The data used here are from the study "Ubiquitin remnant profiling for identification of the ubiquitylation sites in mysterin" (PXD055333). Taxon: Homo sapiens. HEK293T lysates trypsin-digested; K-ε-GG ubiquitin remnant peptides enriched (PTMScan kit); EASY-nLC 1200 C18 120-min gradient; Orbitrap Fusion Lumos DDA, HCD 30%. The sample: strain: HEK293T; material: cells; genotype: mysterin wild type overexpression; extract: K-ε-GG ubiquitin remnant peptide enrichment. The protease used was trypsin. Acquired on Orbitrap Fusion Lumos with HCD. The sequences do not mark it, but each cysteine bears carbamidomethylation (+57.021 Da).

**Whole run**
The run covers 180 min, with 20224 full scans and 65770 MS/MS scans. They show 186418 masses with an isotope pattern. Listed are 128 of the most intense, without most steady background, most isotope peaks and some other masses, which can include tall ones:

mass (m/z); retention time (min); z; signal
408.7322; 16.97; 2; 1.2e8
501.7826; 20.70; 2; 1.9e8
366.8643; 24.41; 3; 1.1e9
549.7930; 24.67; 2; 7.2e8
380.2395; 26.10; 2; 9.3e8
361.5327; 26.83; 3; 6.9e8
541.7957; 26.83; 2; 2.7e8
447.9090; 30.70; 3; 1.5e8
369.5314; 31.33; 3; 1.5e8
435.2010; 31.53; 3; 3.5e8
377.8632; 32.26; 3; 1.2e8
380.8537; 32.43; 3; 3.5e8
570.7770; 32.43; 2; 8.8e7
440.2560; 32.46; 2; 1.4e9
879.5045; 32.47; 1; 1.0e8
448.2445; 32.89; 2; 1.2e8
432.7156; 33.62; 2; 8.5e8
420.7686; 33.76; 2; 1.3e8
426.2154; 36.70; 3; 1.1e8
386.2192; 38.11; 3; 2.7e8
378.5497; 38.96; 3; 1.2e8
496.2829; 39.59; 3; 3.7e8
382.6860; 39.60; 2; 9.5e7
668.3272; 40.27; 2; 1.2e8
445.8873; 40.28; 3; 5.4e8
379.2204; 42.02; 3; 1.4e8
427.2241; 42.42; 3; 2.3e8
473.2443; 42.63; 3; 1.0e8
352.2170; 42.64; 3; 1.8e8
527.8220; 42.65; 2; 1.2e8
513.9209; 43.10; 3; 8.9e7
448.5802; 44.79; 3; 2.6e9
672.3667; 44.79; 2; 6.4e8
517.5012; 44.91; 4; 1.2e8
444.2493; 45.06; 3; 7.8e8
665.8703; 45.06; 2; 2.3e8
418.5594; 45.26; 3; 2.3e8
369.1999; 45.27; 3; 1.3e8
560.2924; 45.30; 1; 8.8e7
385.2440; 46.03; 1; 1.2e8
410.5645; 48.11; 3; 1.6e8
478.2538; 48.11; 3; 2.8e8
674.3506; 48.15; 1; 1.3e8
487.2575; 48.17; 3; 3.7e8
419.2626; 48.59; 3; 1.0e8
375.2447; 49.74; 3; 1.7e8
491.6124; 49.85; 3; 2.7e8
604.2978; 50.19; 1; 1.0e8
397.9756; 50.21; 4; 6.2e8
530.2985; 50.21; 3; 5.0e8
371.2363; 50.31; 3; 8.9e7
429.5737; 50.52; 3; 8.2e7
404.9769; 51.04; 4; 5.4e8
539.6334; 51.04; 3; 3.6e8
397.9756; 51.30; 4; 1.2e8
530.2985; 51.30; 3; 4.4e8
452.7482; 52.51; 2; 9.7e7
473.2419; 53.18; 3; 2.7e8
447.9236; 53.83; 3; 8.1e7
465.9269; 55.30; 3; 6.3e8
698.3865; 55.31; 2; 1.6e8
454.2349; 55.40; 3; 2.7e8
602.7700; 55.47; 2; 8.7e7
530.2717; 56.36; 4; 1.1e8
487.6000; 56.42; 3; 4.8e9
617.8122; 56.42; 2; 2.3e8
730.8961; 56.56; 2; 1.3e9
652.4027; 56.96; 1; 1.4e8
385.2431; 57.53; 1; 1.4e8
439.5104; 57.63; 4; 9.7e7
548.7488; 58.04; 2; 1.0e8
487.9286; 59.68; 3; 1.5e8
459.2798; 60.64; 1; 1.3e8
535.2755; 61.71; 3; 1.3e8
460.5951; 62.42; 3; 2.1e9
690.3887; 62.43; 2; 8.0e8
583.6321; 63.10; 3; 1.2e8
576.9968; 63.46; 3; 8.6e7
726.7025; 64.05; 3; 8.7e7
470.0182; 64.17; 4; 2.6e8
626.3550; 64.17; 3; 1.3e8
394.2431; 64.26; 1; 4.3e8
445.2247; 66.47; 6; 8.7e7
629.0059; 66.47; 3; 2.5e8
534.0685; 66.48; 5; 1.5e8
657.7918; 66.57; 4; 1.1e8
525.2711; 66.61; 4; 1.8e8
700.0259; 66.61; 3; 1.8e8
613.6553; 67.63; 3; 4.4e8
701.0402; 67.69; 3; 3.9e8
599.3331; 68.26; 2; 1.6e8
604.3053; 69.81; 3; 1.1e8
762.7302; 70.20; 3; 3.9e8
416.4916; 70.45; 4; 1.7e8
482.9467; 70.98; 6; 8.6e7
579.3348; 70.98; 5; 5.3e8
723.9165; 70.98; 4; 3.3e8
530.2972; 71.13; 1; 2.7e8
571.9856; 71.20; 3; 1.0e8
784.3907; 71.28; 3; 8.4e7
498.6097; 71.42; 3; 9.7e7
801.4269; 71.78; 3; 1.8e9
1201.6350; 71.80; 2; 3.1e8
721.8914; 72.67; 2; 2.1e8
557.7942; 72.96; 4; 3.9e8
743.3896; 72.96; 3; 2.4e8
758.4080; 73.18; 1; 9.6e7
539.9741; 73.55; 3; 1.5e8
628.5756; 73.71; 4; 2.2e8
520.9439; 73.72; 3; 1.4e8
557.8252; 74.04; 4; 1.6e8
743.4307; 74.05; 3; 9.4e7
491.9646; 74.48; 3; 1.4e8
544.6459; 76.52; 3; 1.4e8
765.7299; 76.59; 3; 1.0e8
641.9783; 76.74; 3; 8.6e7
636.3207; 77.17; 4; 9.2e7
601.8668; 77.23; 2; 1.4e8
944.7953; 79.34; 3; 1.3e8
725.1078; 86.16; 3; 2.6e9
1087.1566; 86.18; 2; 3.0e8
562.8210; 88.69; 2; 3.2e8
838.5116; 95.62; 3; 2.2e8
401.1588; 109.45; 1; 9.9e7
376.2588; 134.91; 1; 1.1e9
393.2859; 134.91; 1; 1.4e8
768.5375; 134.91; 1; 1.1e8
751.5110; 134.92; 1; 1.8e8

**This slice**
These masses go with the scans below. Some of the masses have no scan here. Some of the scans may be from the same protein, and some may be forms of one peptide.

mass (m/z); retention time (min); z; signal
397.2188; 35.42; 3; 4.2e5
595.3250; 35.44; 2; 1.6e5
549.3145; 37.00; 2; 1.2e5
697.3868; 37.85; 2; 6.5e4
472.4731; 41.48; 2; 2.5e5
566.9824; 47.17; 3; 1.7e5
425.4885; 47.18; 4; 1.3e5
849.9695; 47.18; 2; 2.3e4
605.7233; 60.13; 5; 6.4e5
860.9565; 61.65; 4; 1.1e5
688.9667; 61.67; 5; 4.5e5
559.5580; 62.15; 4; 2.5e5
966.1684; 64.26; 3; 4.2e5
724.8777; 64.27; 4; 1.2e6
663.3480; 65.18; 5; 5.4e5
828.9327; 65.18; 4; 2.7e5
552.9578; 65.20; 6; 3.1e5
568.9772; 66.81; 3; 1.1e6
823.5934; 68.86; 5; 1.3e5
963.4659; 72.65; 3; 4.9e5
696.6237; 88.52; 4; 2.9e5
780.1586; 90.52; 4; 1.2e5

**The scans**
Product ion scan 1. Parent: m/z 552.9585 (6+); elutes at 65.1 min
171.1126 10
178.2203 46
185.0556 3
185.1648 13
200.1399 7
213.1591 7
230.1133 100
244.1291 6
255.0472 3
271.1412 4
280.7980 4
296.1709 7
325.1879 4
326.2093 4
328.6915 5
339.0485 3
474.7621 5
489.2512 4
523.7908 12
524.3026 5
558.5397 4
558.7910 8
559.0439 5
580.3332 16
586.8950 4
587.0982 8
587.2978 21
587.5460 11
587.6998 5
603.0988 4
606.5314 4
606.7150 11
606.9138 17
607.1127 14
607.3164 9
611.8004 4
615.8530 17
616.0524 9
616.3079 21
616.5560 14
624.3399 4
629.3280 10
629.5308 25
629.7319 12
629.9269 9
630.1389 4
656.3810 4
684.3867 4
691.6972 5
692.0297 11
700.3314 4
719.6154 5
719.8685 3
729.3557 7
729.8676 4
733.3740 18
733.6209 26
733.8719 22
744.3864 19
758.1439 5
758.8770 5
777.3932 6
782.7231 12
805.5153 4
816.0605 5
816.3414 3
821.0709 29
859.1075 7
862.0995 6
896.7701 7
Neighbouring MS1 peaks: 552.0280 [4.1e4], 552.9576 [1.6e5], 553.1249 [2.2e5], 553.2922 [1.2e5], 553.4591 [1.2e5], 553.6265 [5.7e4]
Annotated peaks: 296.1709 = y4^2, 523.7908 = y9^2, 580.3332 = y10^2, 615.8530 = y11^2, 684.3867 = y12^2, 624.3399 = y16^3, 691.6972 = y18^3, 744.3864 = y20^3, 782.7231 = y21^3, 821.0709 = y22^3, 896.7701 = y24^3, 171.1126 = b2, 692.0297 = y18^3 M+1
Assignment: AVIVK[GG]NIDDGTSDRPYSHALVAGIDRYPR [highly likely]

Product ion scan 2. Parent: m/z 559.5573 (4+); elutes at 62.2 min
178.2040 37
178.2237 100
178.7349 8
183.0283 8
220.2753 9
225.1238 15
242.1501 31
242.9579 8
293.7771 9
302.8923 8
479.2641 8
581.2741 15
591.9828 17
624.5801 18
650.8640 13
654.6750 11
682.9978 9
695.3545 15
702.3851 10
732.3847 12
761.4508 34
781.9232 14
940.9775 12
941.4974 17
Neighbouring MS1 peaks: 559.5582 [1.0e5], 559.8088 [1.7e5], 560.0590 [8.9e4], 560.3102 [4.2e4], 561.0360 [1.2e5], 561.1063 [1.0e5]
Annotated peaks: 761.4508 = y6, 650.8640 = y11^2, 940.9775 = y16^2, 242.1501 = b2, 225.1238 = b2-NH3
Assignment: IQIPRPDDPSNQIK[GG]ITGTK [about even]; IQIPRPDDPSNQIKITGTK[GG] [less likely]
The peaks do not settle the modification site.

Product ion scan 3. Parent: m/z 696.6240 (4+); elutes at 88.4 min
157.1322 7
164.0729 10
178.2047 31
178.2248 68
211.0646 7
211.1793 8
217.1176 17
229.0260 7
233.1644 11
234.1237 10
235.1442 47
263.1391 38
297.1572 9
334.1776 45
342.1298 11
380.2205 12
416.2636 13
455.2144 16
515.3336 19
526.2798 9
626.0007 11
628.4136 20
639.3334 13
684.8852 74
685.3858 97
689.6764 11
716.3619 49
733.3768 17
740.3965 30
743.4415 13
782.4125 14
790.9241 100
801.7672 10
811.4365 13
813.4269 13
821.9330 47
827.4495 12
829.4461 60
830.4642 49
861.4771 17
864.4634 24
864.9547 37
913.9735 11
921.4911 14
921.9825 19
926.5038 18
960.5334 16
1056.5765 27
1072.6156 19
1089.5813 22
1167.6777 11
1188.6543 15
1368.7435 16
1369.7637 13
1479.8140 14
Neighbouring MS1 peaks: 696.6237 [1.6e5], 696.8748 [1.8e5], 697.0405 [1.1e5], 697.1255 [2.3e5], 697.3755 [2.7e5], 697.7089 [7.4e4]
Annotated peaks: 416.2636 = y3, 515.3336 = y4, 628.4136 = y5, 743.4415 = y6, 830.4642 = y7, 1072.6156 = y8, 1368.7435 = y11, 684.8852 = y11^2, 790.9241 = y13^2, 864.4634 = y14^2, 921.4911 = y15^2, 716.3619 = b6, 829.4461 = b7, 1056.5765 = b9, 782.4125 = y13-NH3^2, 811.4365 = b7-H2O, 297.1572 = internal PAQ, 685.3858 = y11^2 M+1
Assignment: DKFPEVIINFPDPAQK[GG]SDIVQLR [almost certain]

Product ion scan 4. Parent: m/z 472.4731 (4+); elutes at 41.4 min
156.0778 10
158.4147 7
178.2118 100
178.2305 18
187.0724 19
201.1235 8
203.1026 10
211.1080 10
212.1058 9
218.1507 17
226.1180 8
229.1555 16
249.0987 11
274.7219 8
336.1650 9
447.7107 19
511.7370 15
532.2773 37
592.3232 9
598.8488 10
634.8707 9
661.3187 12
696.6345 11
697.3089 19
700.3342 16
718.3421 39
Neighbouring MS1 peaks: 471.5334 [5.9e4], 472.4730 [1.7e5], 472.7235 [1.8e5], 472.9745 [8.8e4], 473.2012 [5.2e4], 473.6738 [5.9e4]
Annotated peaks: 218.1507 = y2, 532.2773 = y5, 661.3187 = y6, 718.3421 = y7, 447.7107 = b6^2, 511.7370 = b7^2, 201.1235 = y2-NH3, 700.3342 = y7-H2O
Assignment: K[GG]YKDMNQFGEGEQAK [about even]; KYK[GG]DMNQFGEGEQAK [less likely]
The peaks do not settle the modification site.

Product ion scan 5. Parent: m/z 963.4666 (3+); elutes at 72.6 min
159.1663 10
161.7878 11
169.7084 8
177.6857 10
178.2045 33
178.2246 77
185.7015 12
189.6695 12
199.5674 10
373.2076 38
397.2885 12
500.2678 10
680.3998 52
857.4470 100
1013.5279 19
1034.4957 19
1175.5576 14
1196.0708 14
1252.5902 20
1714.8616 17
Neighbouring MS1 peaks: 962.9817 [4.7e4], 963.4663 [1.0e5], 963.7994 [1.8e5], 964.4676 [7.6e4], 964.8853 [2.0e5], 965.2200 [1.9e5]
Annotated peaks: 373.2076 = y3, 680.3998 = y6, 1013.5279 = y9, 857.4470 = y14^2, 1252.5902 = y21^2
Assignment: VATLNSEEESDPPTYK[GG]DAFPPLPEK [about even]

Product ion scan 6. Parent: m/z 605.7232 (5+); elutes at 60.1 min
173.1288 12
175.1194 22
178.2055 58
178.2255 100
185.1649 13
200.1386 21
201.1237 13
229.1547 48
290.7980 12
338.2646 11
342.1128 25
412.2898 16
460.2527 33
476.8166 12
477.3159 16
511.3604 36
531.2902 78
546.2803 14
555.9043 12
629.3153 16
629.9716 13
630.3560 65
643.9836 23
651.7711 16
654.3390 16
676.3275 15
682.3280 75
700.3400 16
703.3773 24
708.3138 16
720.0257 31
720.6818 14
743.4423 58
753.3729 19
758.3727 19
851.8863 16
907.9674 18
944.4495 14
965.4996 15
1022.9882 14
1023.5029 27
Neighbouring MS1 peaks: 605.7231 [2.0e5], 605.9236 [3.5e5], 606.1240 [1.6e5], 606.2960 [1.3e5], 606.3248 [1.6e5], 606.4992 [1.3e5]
Annotated peaks: 175.1194 = y1, 460.2527 = y4, 531.2902 = y5, 630.3560 = y6, 743.4423 = y7, 907.9674 = y17^2, 643.9836 = y18^3, 1022.9882 = y19^2, 682.3280 = y19^3, 720.0257 = y20^3, 200.1386 = b2, 412.2898 = b4, 511.3604 = b5
Assignment: KAVIVK[GG]NIDDGTSDRPYSHALVAGIDR [highly likely]

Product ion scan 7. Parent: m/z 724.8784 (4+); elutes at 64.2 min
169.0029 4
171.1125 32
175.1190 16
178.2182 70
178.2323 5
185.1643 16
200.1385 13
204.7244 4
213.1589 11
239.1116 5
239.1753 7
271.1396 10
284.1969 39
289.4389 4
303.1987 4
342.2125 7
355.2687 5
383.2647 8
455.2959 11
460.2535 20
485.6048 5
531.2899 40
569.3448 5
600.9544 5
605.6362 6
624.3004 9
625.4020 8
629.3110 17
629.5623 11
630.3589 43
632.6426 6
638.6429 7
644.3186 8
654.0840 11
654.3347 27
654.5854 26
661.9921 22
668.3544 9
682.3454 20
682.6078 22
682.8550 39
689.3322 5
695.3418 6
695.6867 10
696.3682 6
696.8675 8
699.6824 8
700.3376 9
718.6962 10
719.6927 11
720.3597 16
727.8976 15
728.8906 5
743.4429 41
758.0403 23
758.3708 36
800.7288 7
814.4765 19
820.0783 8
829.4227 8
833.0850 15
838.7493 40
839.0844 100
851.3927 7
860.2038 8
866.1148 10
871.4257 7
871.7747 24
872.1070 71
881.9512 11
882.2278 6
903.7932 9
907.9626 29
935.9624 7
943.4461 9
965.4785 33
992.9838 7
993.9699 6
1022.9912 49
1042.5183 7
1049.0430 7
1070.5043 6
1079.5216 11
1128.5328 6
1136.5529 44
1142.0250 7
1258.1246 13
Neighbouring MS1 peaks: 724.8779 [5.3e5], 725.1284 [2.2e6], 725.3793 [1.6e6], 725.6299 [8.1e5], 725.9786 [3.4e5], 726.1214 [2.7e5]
Compared with scan 6, this peptide measures about 128.10 Da lighter. Recurring here: that scan's y1, y4, y5, y6, y7, y17^2 and y19^2. Shifted by that mass: that scan's b4 to 284.1969 (b3 here), b5 to 383.2647 (b4 here).
Annotated peaks: 175.1190 = y1, 460.2535 = y4, 531.2899 = y5, 630.3589 = y6, 743.4429 = y7, 814.4765 = y8, 727.8976 = y13^2, 485.6048 = y13^3, 907.9626 = y17^2, 605.6362 = y17^3, 965.4785 = y18^2, 1022.9912 = y19^2, 1079.5216 = y20^2, 1136.5529 = y21^2, 758.0403 = y21^3, 838.7493 = y22^3, 871.7747 = y23^3, 654.0840 = y23^4, 171.1125 = b2, 284.1969 = b3, 383.2647 = b4, 625.4020 = b5, 718.6962 = b19^3, 355.2687 = a4, 455.2959 = internal IVK[GG], 569.3448 = internal IVK[GG]N, 654.3347 = y23^4 M+1, 654.5854 = y23^4 M+2, 758.3708 = y21^3 M+1, 839.0844 = y22^3 M+1, 872.1070 = y23^3 M+1
Assignment: AVIVK[GG]NIDDGTSDRPYSHALVAGIDR [almost certain]

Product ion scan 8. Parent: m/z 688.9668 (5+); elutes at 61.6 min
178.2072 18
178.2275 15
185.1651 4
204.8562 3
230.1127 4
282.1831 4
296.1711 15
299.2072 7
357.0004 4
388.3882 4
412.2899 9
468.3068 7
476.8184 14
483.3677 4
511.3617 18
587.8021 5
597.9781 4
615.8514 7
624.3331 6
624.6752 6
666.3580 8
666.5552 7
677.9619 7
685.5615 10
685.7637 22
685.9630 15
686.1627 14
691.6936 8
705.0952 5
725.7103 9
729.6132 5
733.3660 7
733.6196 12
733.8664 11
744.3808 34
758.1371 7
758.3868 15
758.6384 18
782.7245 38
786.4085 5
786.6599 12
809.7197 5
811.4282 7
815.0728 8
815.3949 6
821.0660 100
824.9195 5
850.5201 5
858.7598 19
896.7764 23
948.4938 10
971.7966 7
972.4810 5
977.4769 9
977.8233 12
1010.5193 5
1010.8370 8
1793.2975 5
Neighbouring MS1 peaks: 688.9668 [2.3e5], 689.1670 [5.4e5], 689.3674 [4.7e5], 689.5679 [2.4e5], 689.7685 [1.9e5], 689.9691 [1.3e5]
Against scan 1, the neutral mass is about 128.09 Da heavier. The peaks in common include that scan's y4^2, y11^2, y16^3, y18^3, y20^3, y21^3, y22^3 and y24^3. Shifted by that mass: scan 1's b2 to 299.2072 (b3 here).
Annotated peaks: 296.1711 = y4^2, 615.8514 = y11^2, 624.3331 = y16^3, 691.6936 = y18^3, 744.3808 = y20^3, 782.7245 = y21^3, 821.0660 = y22^3, 858.7598 = y23^3, 896.7764 = y24^3, 977.4769 = y25^3, 1010.5193 = y26^3, 299.2072 = b3, 412.2899 = b4, 511.3617 = b5, 282.1831 = b3-NH3, 850.5201 = b7-NH3, 483.3677 = a5, 685.5615 = prec-NH3^5, 685.7637 = prec-NH3^5 M+1, 685.9630 = prec-NH3^5 M+2, 686.1627 = prec-NH3^5 M+3
Assignment: KAVIVK[GG]NIDDGTSDRPYSHALVAGIDRYPR [highly likely]

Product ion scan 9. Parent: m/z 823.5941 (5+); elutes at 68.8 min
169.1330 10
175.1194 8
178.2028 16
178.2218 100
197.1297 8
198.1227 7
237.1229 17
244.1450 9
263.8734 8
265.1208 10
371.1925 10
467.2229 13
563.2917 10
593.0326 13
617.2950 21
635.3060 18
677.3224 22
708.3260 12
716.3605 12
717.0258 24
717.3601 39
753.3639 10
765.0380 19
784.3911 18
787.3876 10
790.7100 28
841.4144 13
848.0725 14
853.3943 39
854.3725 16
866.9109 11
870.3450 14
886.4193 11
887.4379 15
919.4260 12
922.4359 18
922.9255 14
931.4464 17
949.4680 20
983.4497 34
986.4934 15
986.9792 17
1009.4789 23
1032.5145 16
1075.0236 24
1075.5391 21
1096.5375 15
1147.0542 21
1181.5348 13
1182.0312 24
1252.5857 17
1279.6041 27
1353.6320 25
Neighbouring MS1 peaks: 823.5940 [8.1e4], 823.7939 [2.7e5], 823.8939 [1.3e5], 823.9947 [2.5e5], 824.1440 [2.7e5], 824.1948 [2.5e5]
Annotated peaks: 175.1194 = y1, 1032.5145 = y8, 1252.5857 = y10, 1353.6320 = y11, 677.3224 = y11^2, 784.3911 = y13^2, 1075.0236 = y18^2, 717.0258 = y18^3, 708.3260 = b6, 949.4680 = b8, 1096.5375 = b9, 919.4260 = b16^2, 983.4497 = b17^2, 931.4464 = b8-H2O, 853.3943 = b15-H2O^2, 717.3601 = y18^3 M+1
Assignment: LEHDVNIQFPDKDDGNQPQDQITITGYEK[GG]NTEAAR [highly likely]

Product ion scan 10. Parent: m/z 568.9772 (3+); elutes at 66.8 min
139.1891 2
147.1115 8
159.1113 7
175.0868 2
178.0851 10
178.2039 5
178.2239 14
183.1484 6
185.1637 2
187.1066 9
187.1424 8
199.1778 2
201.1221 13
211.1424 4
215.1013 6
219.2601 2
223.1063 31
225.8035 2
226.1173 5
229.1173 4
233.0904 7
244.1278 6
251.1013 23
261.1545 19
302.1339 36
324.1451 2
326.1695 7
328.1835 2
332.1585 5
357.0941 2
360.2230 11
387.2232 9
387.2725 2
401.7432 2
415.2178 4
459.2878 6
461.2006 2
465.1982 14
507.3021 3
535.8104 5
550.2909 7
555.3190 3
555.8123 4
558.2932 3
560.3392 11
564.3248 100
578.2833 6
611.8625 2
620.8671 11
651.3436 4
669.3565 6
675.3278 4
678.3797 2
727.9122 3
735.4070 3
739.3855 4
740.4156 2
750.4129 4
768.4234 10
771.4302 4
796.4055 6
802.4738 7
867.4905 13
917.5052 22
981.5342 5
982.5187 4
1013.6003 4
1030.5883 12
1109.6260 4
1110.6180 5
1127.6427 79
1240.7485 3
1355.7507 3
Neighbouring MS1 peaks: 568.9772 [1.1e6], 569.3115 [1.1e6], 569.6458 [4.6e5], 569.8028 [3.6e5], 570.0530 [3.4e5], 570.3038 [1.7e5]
Annotated peaks: 147.1115 = y1, 261.1545 = y2, 360.2230 = y3, 459.2878 = y4, 560.3392 = y5, 802.4738 = y6, 401.7432 = y6^2, 917.5052 = y7, 1030.5883 = y8, 1127.6427 = y9, 564.3248 = y9^2, 620.8671 = y10^2, 1355.7507 = y11, 678.3797 = y11^2, 727.9122 = y12^2, 771.4302 = y13^2, 251.1013 = b2, 465.1982 = b4, 578.2833 = b5, 675.3278 = b6, 244.1278 = y2-NH3, 1109.6260 = y9-H2O, 1110.6180 = y9-NH3, 555.3190 = y9-H2O^2, 555.8123 = y9-NH3^2, 611.8625 = y10-H2O^2, 233.0904 = b2-H2O, 332.1585 = b3-H2O, 223.1063 = a2, 550.2909 = a5, 159.1113 = internal SV-CO, 183.1484 = internal IP-CO, 187.1066 = internal SV, 201.1221 = internal TV, 211.1424 = internal IP, 215.1013 = internal VD, 229.1173 = internal DI, 302.1339 = internal SVD, 326.1695 = internal DIP, 328.1835 = internal VDI, 415.2178 = internal SVDI, 669.3565 = internal PLDK[GG]T, 768.4234 = internal PLDK[GG]TV
Assignment: YSVDIPLDK[GG]TVVNK [almost certain]

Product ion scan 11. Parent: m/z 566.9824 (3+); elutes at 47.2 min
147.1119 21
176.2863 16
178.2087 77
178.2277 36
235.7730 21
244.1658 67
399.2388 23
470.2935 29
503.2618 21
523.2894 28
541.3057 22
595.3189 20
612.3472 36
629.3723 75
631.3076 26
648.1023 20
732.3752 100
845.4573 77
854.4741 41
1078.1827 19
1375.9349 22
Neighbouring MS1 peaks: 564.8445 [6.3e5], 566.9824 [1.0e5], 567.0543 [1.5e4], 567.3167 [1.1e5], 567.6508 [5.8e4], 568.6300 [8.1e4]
Annotated peaks: 147.1119 = y1, 244.1658 = y2, 503.2618 = y4, 732.3752 = y6, 845.4573 = y7, 541.3057 = b5, 612.3472 = b6, 854.4741 = b7, 523.2894 = b5-H2O, 595.3189 = b6-NH3
Assignment: KGQNLAK[GG]ITQQMPK [almost certain]

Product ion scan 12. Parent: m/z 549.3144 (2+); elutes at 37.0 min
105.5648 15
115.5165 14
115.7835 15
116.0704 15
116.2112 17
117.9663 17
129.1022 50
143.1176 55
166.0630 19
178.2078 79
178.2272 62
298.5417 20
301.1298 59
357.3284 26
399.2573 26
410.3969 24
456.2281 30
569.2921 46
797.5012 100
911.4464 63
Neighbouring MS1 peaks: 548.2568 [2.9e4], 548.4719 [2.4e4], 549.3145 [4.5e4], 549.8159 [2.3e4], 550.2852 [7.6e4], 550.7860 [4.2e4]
Annotated peaks: 797.5012 = y6, 399.2573 = y6^2, 301.1298 = b2
Assignment: YHPK[GG]IIGR [about even]

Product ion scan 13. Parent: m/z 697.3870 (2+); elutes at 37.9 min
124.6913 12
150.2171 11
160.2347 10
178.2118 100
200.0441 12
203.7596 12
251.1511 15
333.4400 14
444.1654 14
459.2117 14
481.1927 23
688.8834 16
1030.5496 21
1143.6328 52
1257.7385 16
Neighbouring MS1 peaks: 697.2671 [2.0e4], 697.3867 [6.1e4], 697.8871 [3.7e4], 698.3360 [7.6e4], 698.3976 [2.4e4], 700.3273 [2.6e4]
Annotated peaks: 1030.5496 = y9, 1143.6328 = y10, 251.1511 = b2, 688.8834 = prec-NH3^2
Assignment: HLIGK[GG]SGANINR [about even]

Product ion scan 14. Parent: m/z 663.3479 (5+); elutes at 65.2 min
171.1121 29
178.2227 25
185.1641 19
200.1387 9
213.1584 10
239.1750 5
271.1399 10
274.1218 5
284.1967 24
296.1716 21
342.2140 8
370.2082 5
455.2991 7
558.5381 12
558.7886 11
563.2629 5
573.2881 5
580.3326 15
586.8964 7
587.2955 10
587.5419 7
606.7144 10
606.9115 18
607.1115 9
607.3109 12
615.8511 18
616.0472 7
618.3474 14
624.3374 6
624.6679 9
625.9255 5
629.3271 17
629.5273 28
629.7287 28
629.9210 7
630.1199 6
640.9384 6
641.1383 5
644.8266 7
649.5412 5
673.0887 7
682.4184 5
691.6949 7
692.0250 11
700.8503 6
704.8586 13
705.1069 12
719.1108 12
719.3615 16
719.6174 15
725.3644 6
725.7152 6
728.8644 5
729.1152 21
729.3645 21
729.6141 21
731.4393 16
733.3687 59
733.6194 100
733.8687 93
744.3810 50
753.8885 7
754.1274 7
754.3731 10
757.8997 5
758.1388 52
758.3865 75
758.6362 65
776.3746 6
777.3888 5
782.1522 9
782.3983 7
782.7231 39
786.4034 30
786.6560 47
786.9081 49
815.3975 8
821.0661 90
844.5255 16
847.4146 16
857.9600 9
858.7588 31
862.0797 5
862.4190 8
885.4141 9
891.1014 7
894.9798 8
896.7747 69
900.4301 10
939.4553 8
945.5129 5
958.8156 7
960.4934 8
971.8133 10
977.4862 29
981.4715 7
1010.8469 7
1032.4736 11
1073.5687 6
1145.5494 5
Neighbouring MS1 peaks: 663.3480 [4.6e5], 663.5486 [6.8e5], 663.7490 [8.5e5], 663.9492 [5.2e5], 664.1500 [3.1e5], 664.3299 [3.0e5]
Same neutral mass as scan 1, in a different charge state and at about the same time. Recurring here: that scan's y10^2, y11^2, y16^3, y18^3, y20^3, y21^3, y22^3 and y24^3.
Annotated peaks: 296.1716 = y4^2, 580.3326 = y10^2, 615.8511 = y11^2, 857.9600 = y15^2, 624.3374 = y16^3, 691.6949 = y18^3, 744.3810 = y20^3, 782.7231 = y21^3, 821.0661 = y22^3, 858.7588 = y23^3, 896.7747 = y24^3, 977.4862 = y25^3, 629.3271 = y27^5, 171.1121 = b2, 284.1967 = b3, 455.2991 = internal IVK[GG], 624.6679 = y16^3 M+1, 629.5273 = y27^5 M+1, 629.7287 = y27^5 M+2, 692.0250 = y18^3 M+1
Assignment: AVIVK[GG]NIDDGTSDRPYSHALVAGIDRYPR [almost certain]

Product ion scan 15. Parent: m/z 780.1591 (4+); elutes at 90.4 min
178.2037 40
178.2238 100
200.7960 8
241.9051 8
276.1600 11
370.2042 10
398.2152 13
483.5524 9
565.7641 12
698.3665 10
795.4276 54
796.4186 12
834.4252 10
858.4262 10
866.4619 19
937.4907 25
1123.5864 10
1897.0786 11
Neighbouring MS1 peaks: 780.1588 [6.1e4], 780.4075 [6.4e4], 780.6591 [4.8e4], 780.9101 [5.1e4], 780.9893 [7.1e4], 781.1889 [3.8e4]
Annotated peaks: 698.3665 = y5, 795.4276 = y6, 398.2152 = y6^2, 866.4619 = y7, 937.4907 = y8, 1123.5864 = y10, 370.2042 = b4
Assignment: LGQALTEVYAK[GG]ANSFTVSSVAAPSWLHR [about even]

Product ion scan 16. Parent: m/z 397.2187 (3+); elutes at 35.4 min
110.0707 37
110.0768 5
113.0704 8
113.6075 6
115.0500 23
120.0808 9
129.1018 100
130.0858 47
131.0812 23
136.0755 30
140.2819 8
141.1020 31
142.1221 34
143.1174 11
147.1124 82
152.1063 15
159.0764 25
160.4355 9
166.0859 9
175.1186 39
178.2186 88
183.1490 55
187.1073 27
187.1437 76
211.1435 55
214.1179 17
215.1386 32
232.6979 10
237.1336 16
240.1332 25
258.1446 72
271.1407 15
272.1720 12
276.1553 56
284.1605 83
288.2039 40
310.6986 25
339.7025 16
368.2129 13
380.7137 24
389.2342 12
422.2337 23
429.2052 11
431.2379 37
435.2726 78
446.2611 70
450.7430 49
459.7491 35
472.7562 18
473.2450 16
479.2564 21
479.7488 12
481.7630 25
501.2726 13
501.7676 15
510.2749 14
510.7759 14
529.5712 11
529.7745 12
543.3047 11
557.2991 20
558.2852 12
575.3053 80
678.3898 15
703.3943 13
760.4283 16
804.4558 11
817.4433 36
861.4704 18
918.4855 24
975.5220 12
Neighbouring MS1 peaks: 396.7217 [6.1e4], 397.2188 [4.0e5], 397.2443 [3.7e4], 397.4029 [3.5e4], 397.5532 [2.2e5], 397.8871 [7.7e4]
Annotated peaks: 147.1124 = y1, 276.1553 = y2, 389.2342 = y3, 446.2611 = y4, 575.3053 = y5, 817.4433 = y6, 918.4855 = y7, 459.7491 = y7^2, 975.5220 = y8, 215.1386 = b2, 129.1018 = y1-H2O, 130.0858 = y1-NH3, 258.1446 = y2-H2O, 557.2991 = y5-H2O, 558.2852 = y5-NH3, 450.7430 = y7-H2O^2, 479.2564 = y8-H2O^2, 479.7488 = y8-NH3^2, 529.7745 = y9-H2O^2, 187.1437 = a2
Assignment: ITGTK[GG]EGIEK [almost certain]

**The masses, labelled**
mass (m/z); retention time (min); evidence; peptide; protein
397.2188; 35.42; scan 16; ITGTK[GG]EGIEK; HDLBP
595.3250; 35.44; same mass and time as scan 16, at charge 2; ITGTK[GG]EGIEK; HDLBP
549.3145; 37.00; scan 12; YHPK[GG]IIGR (uncertain); HDLBP, if the peptide is right
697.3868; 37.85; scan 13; HLIGK[GG]SGANINR (uncertain); HDLBP, if the peptide is right
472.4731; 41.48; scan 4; K[GG]YKDMNQFGEGEQAK (site uncertain); HDLBP
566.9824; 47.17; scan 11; KGQNLAK[GG]ITQQMPK; HDLBP
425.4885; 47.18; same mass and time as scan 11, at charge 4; KGQNLAK[GG]ITQQMPK; HDLBP
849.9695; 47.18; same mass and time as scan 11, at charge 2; KGQNLAK[GG]ITQQMPK; HDLBP
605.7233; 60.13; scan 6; KAVIVK[GG]NIDDGTSDRPYSHALVAGIDR; RPL27
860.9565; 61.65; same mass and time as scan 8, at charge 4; KAVIVK[GG]NIDDGTSDRPYSHALVAGIDRYPR; RPL27
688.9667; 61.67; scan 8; KAVIVK[GG]NIDDGTSDRPYSHALVAGIDRYPR; RPL27
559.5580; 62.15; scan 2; IQIPRPDDPSNQIK[GG]ITGTK (only a guess); HDLBP, if the peptide is right
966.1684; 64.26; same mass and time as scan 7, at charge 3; AVIVK[GG]NIDDGTSDRPYSHALVAGIDR; RPL27
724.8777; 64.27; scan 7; AVIVK[GG]NIDDGTSDRPYSHALVAGIDR; RPL27
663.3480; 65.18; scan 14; AVIVK[GG]NIDDGTSDRPYSHALVAGIDRYPR; RPL27
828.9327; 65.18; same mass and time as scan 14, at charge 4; AVIVK[GG]NIDDGTSDRPYSHALVAGIDRYPR; RPL27
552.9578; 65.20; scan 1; AVIVK[GG]NIDDGTSDRPYSHALVAGIDRYPR; RPL27
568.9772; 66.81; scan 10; YSVDIPLDK[GG]TVVNK; RPL27
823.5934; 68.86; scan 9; LEHDVNIQFPDKDDGNQPQDQITITGYEK[GG]NTEAAR; HDLBP
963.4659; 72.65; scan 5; VATLNSEEESDPPTYK[GG]DAFPPLPEK (uncertain); HDLBP, if the peptide is right
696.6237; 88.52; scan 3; DKFPEVIINFPDPAQK[GG]SDIVQLR; HDLBP
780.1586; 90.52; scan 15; LGQALTEVYAK[GG]ANSFTVSSVAAPSWLHR (uncertain); HDLBP, if the peptide is right

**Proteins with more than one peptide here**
- Scans 1, 6, 7, 8, 10 and 14: 5 peptides of Large ribosomal subunit protein eL27 (RPL27, P61353). These scans cover residues 22-51 and 85-98 of its 136 residues.
- Scans 3, 4, 9, 11 and 16: 5 peptides of Vigilin (HDLBP, Q00341). These scans cover residues 88-102, 198-207, 383-396, 535-557 and 1080-1114 of its 1268 residues. Scans 2, 5, 12, 13 and 15 may belong here too.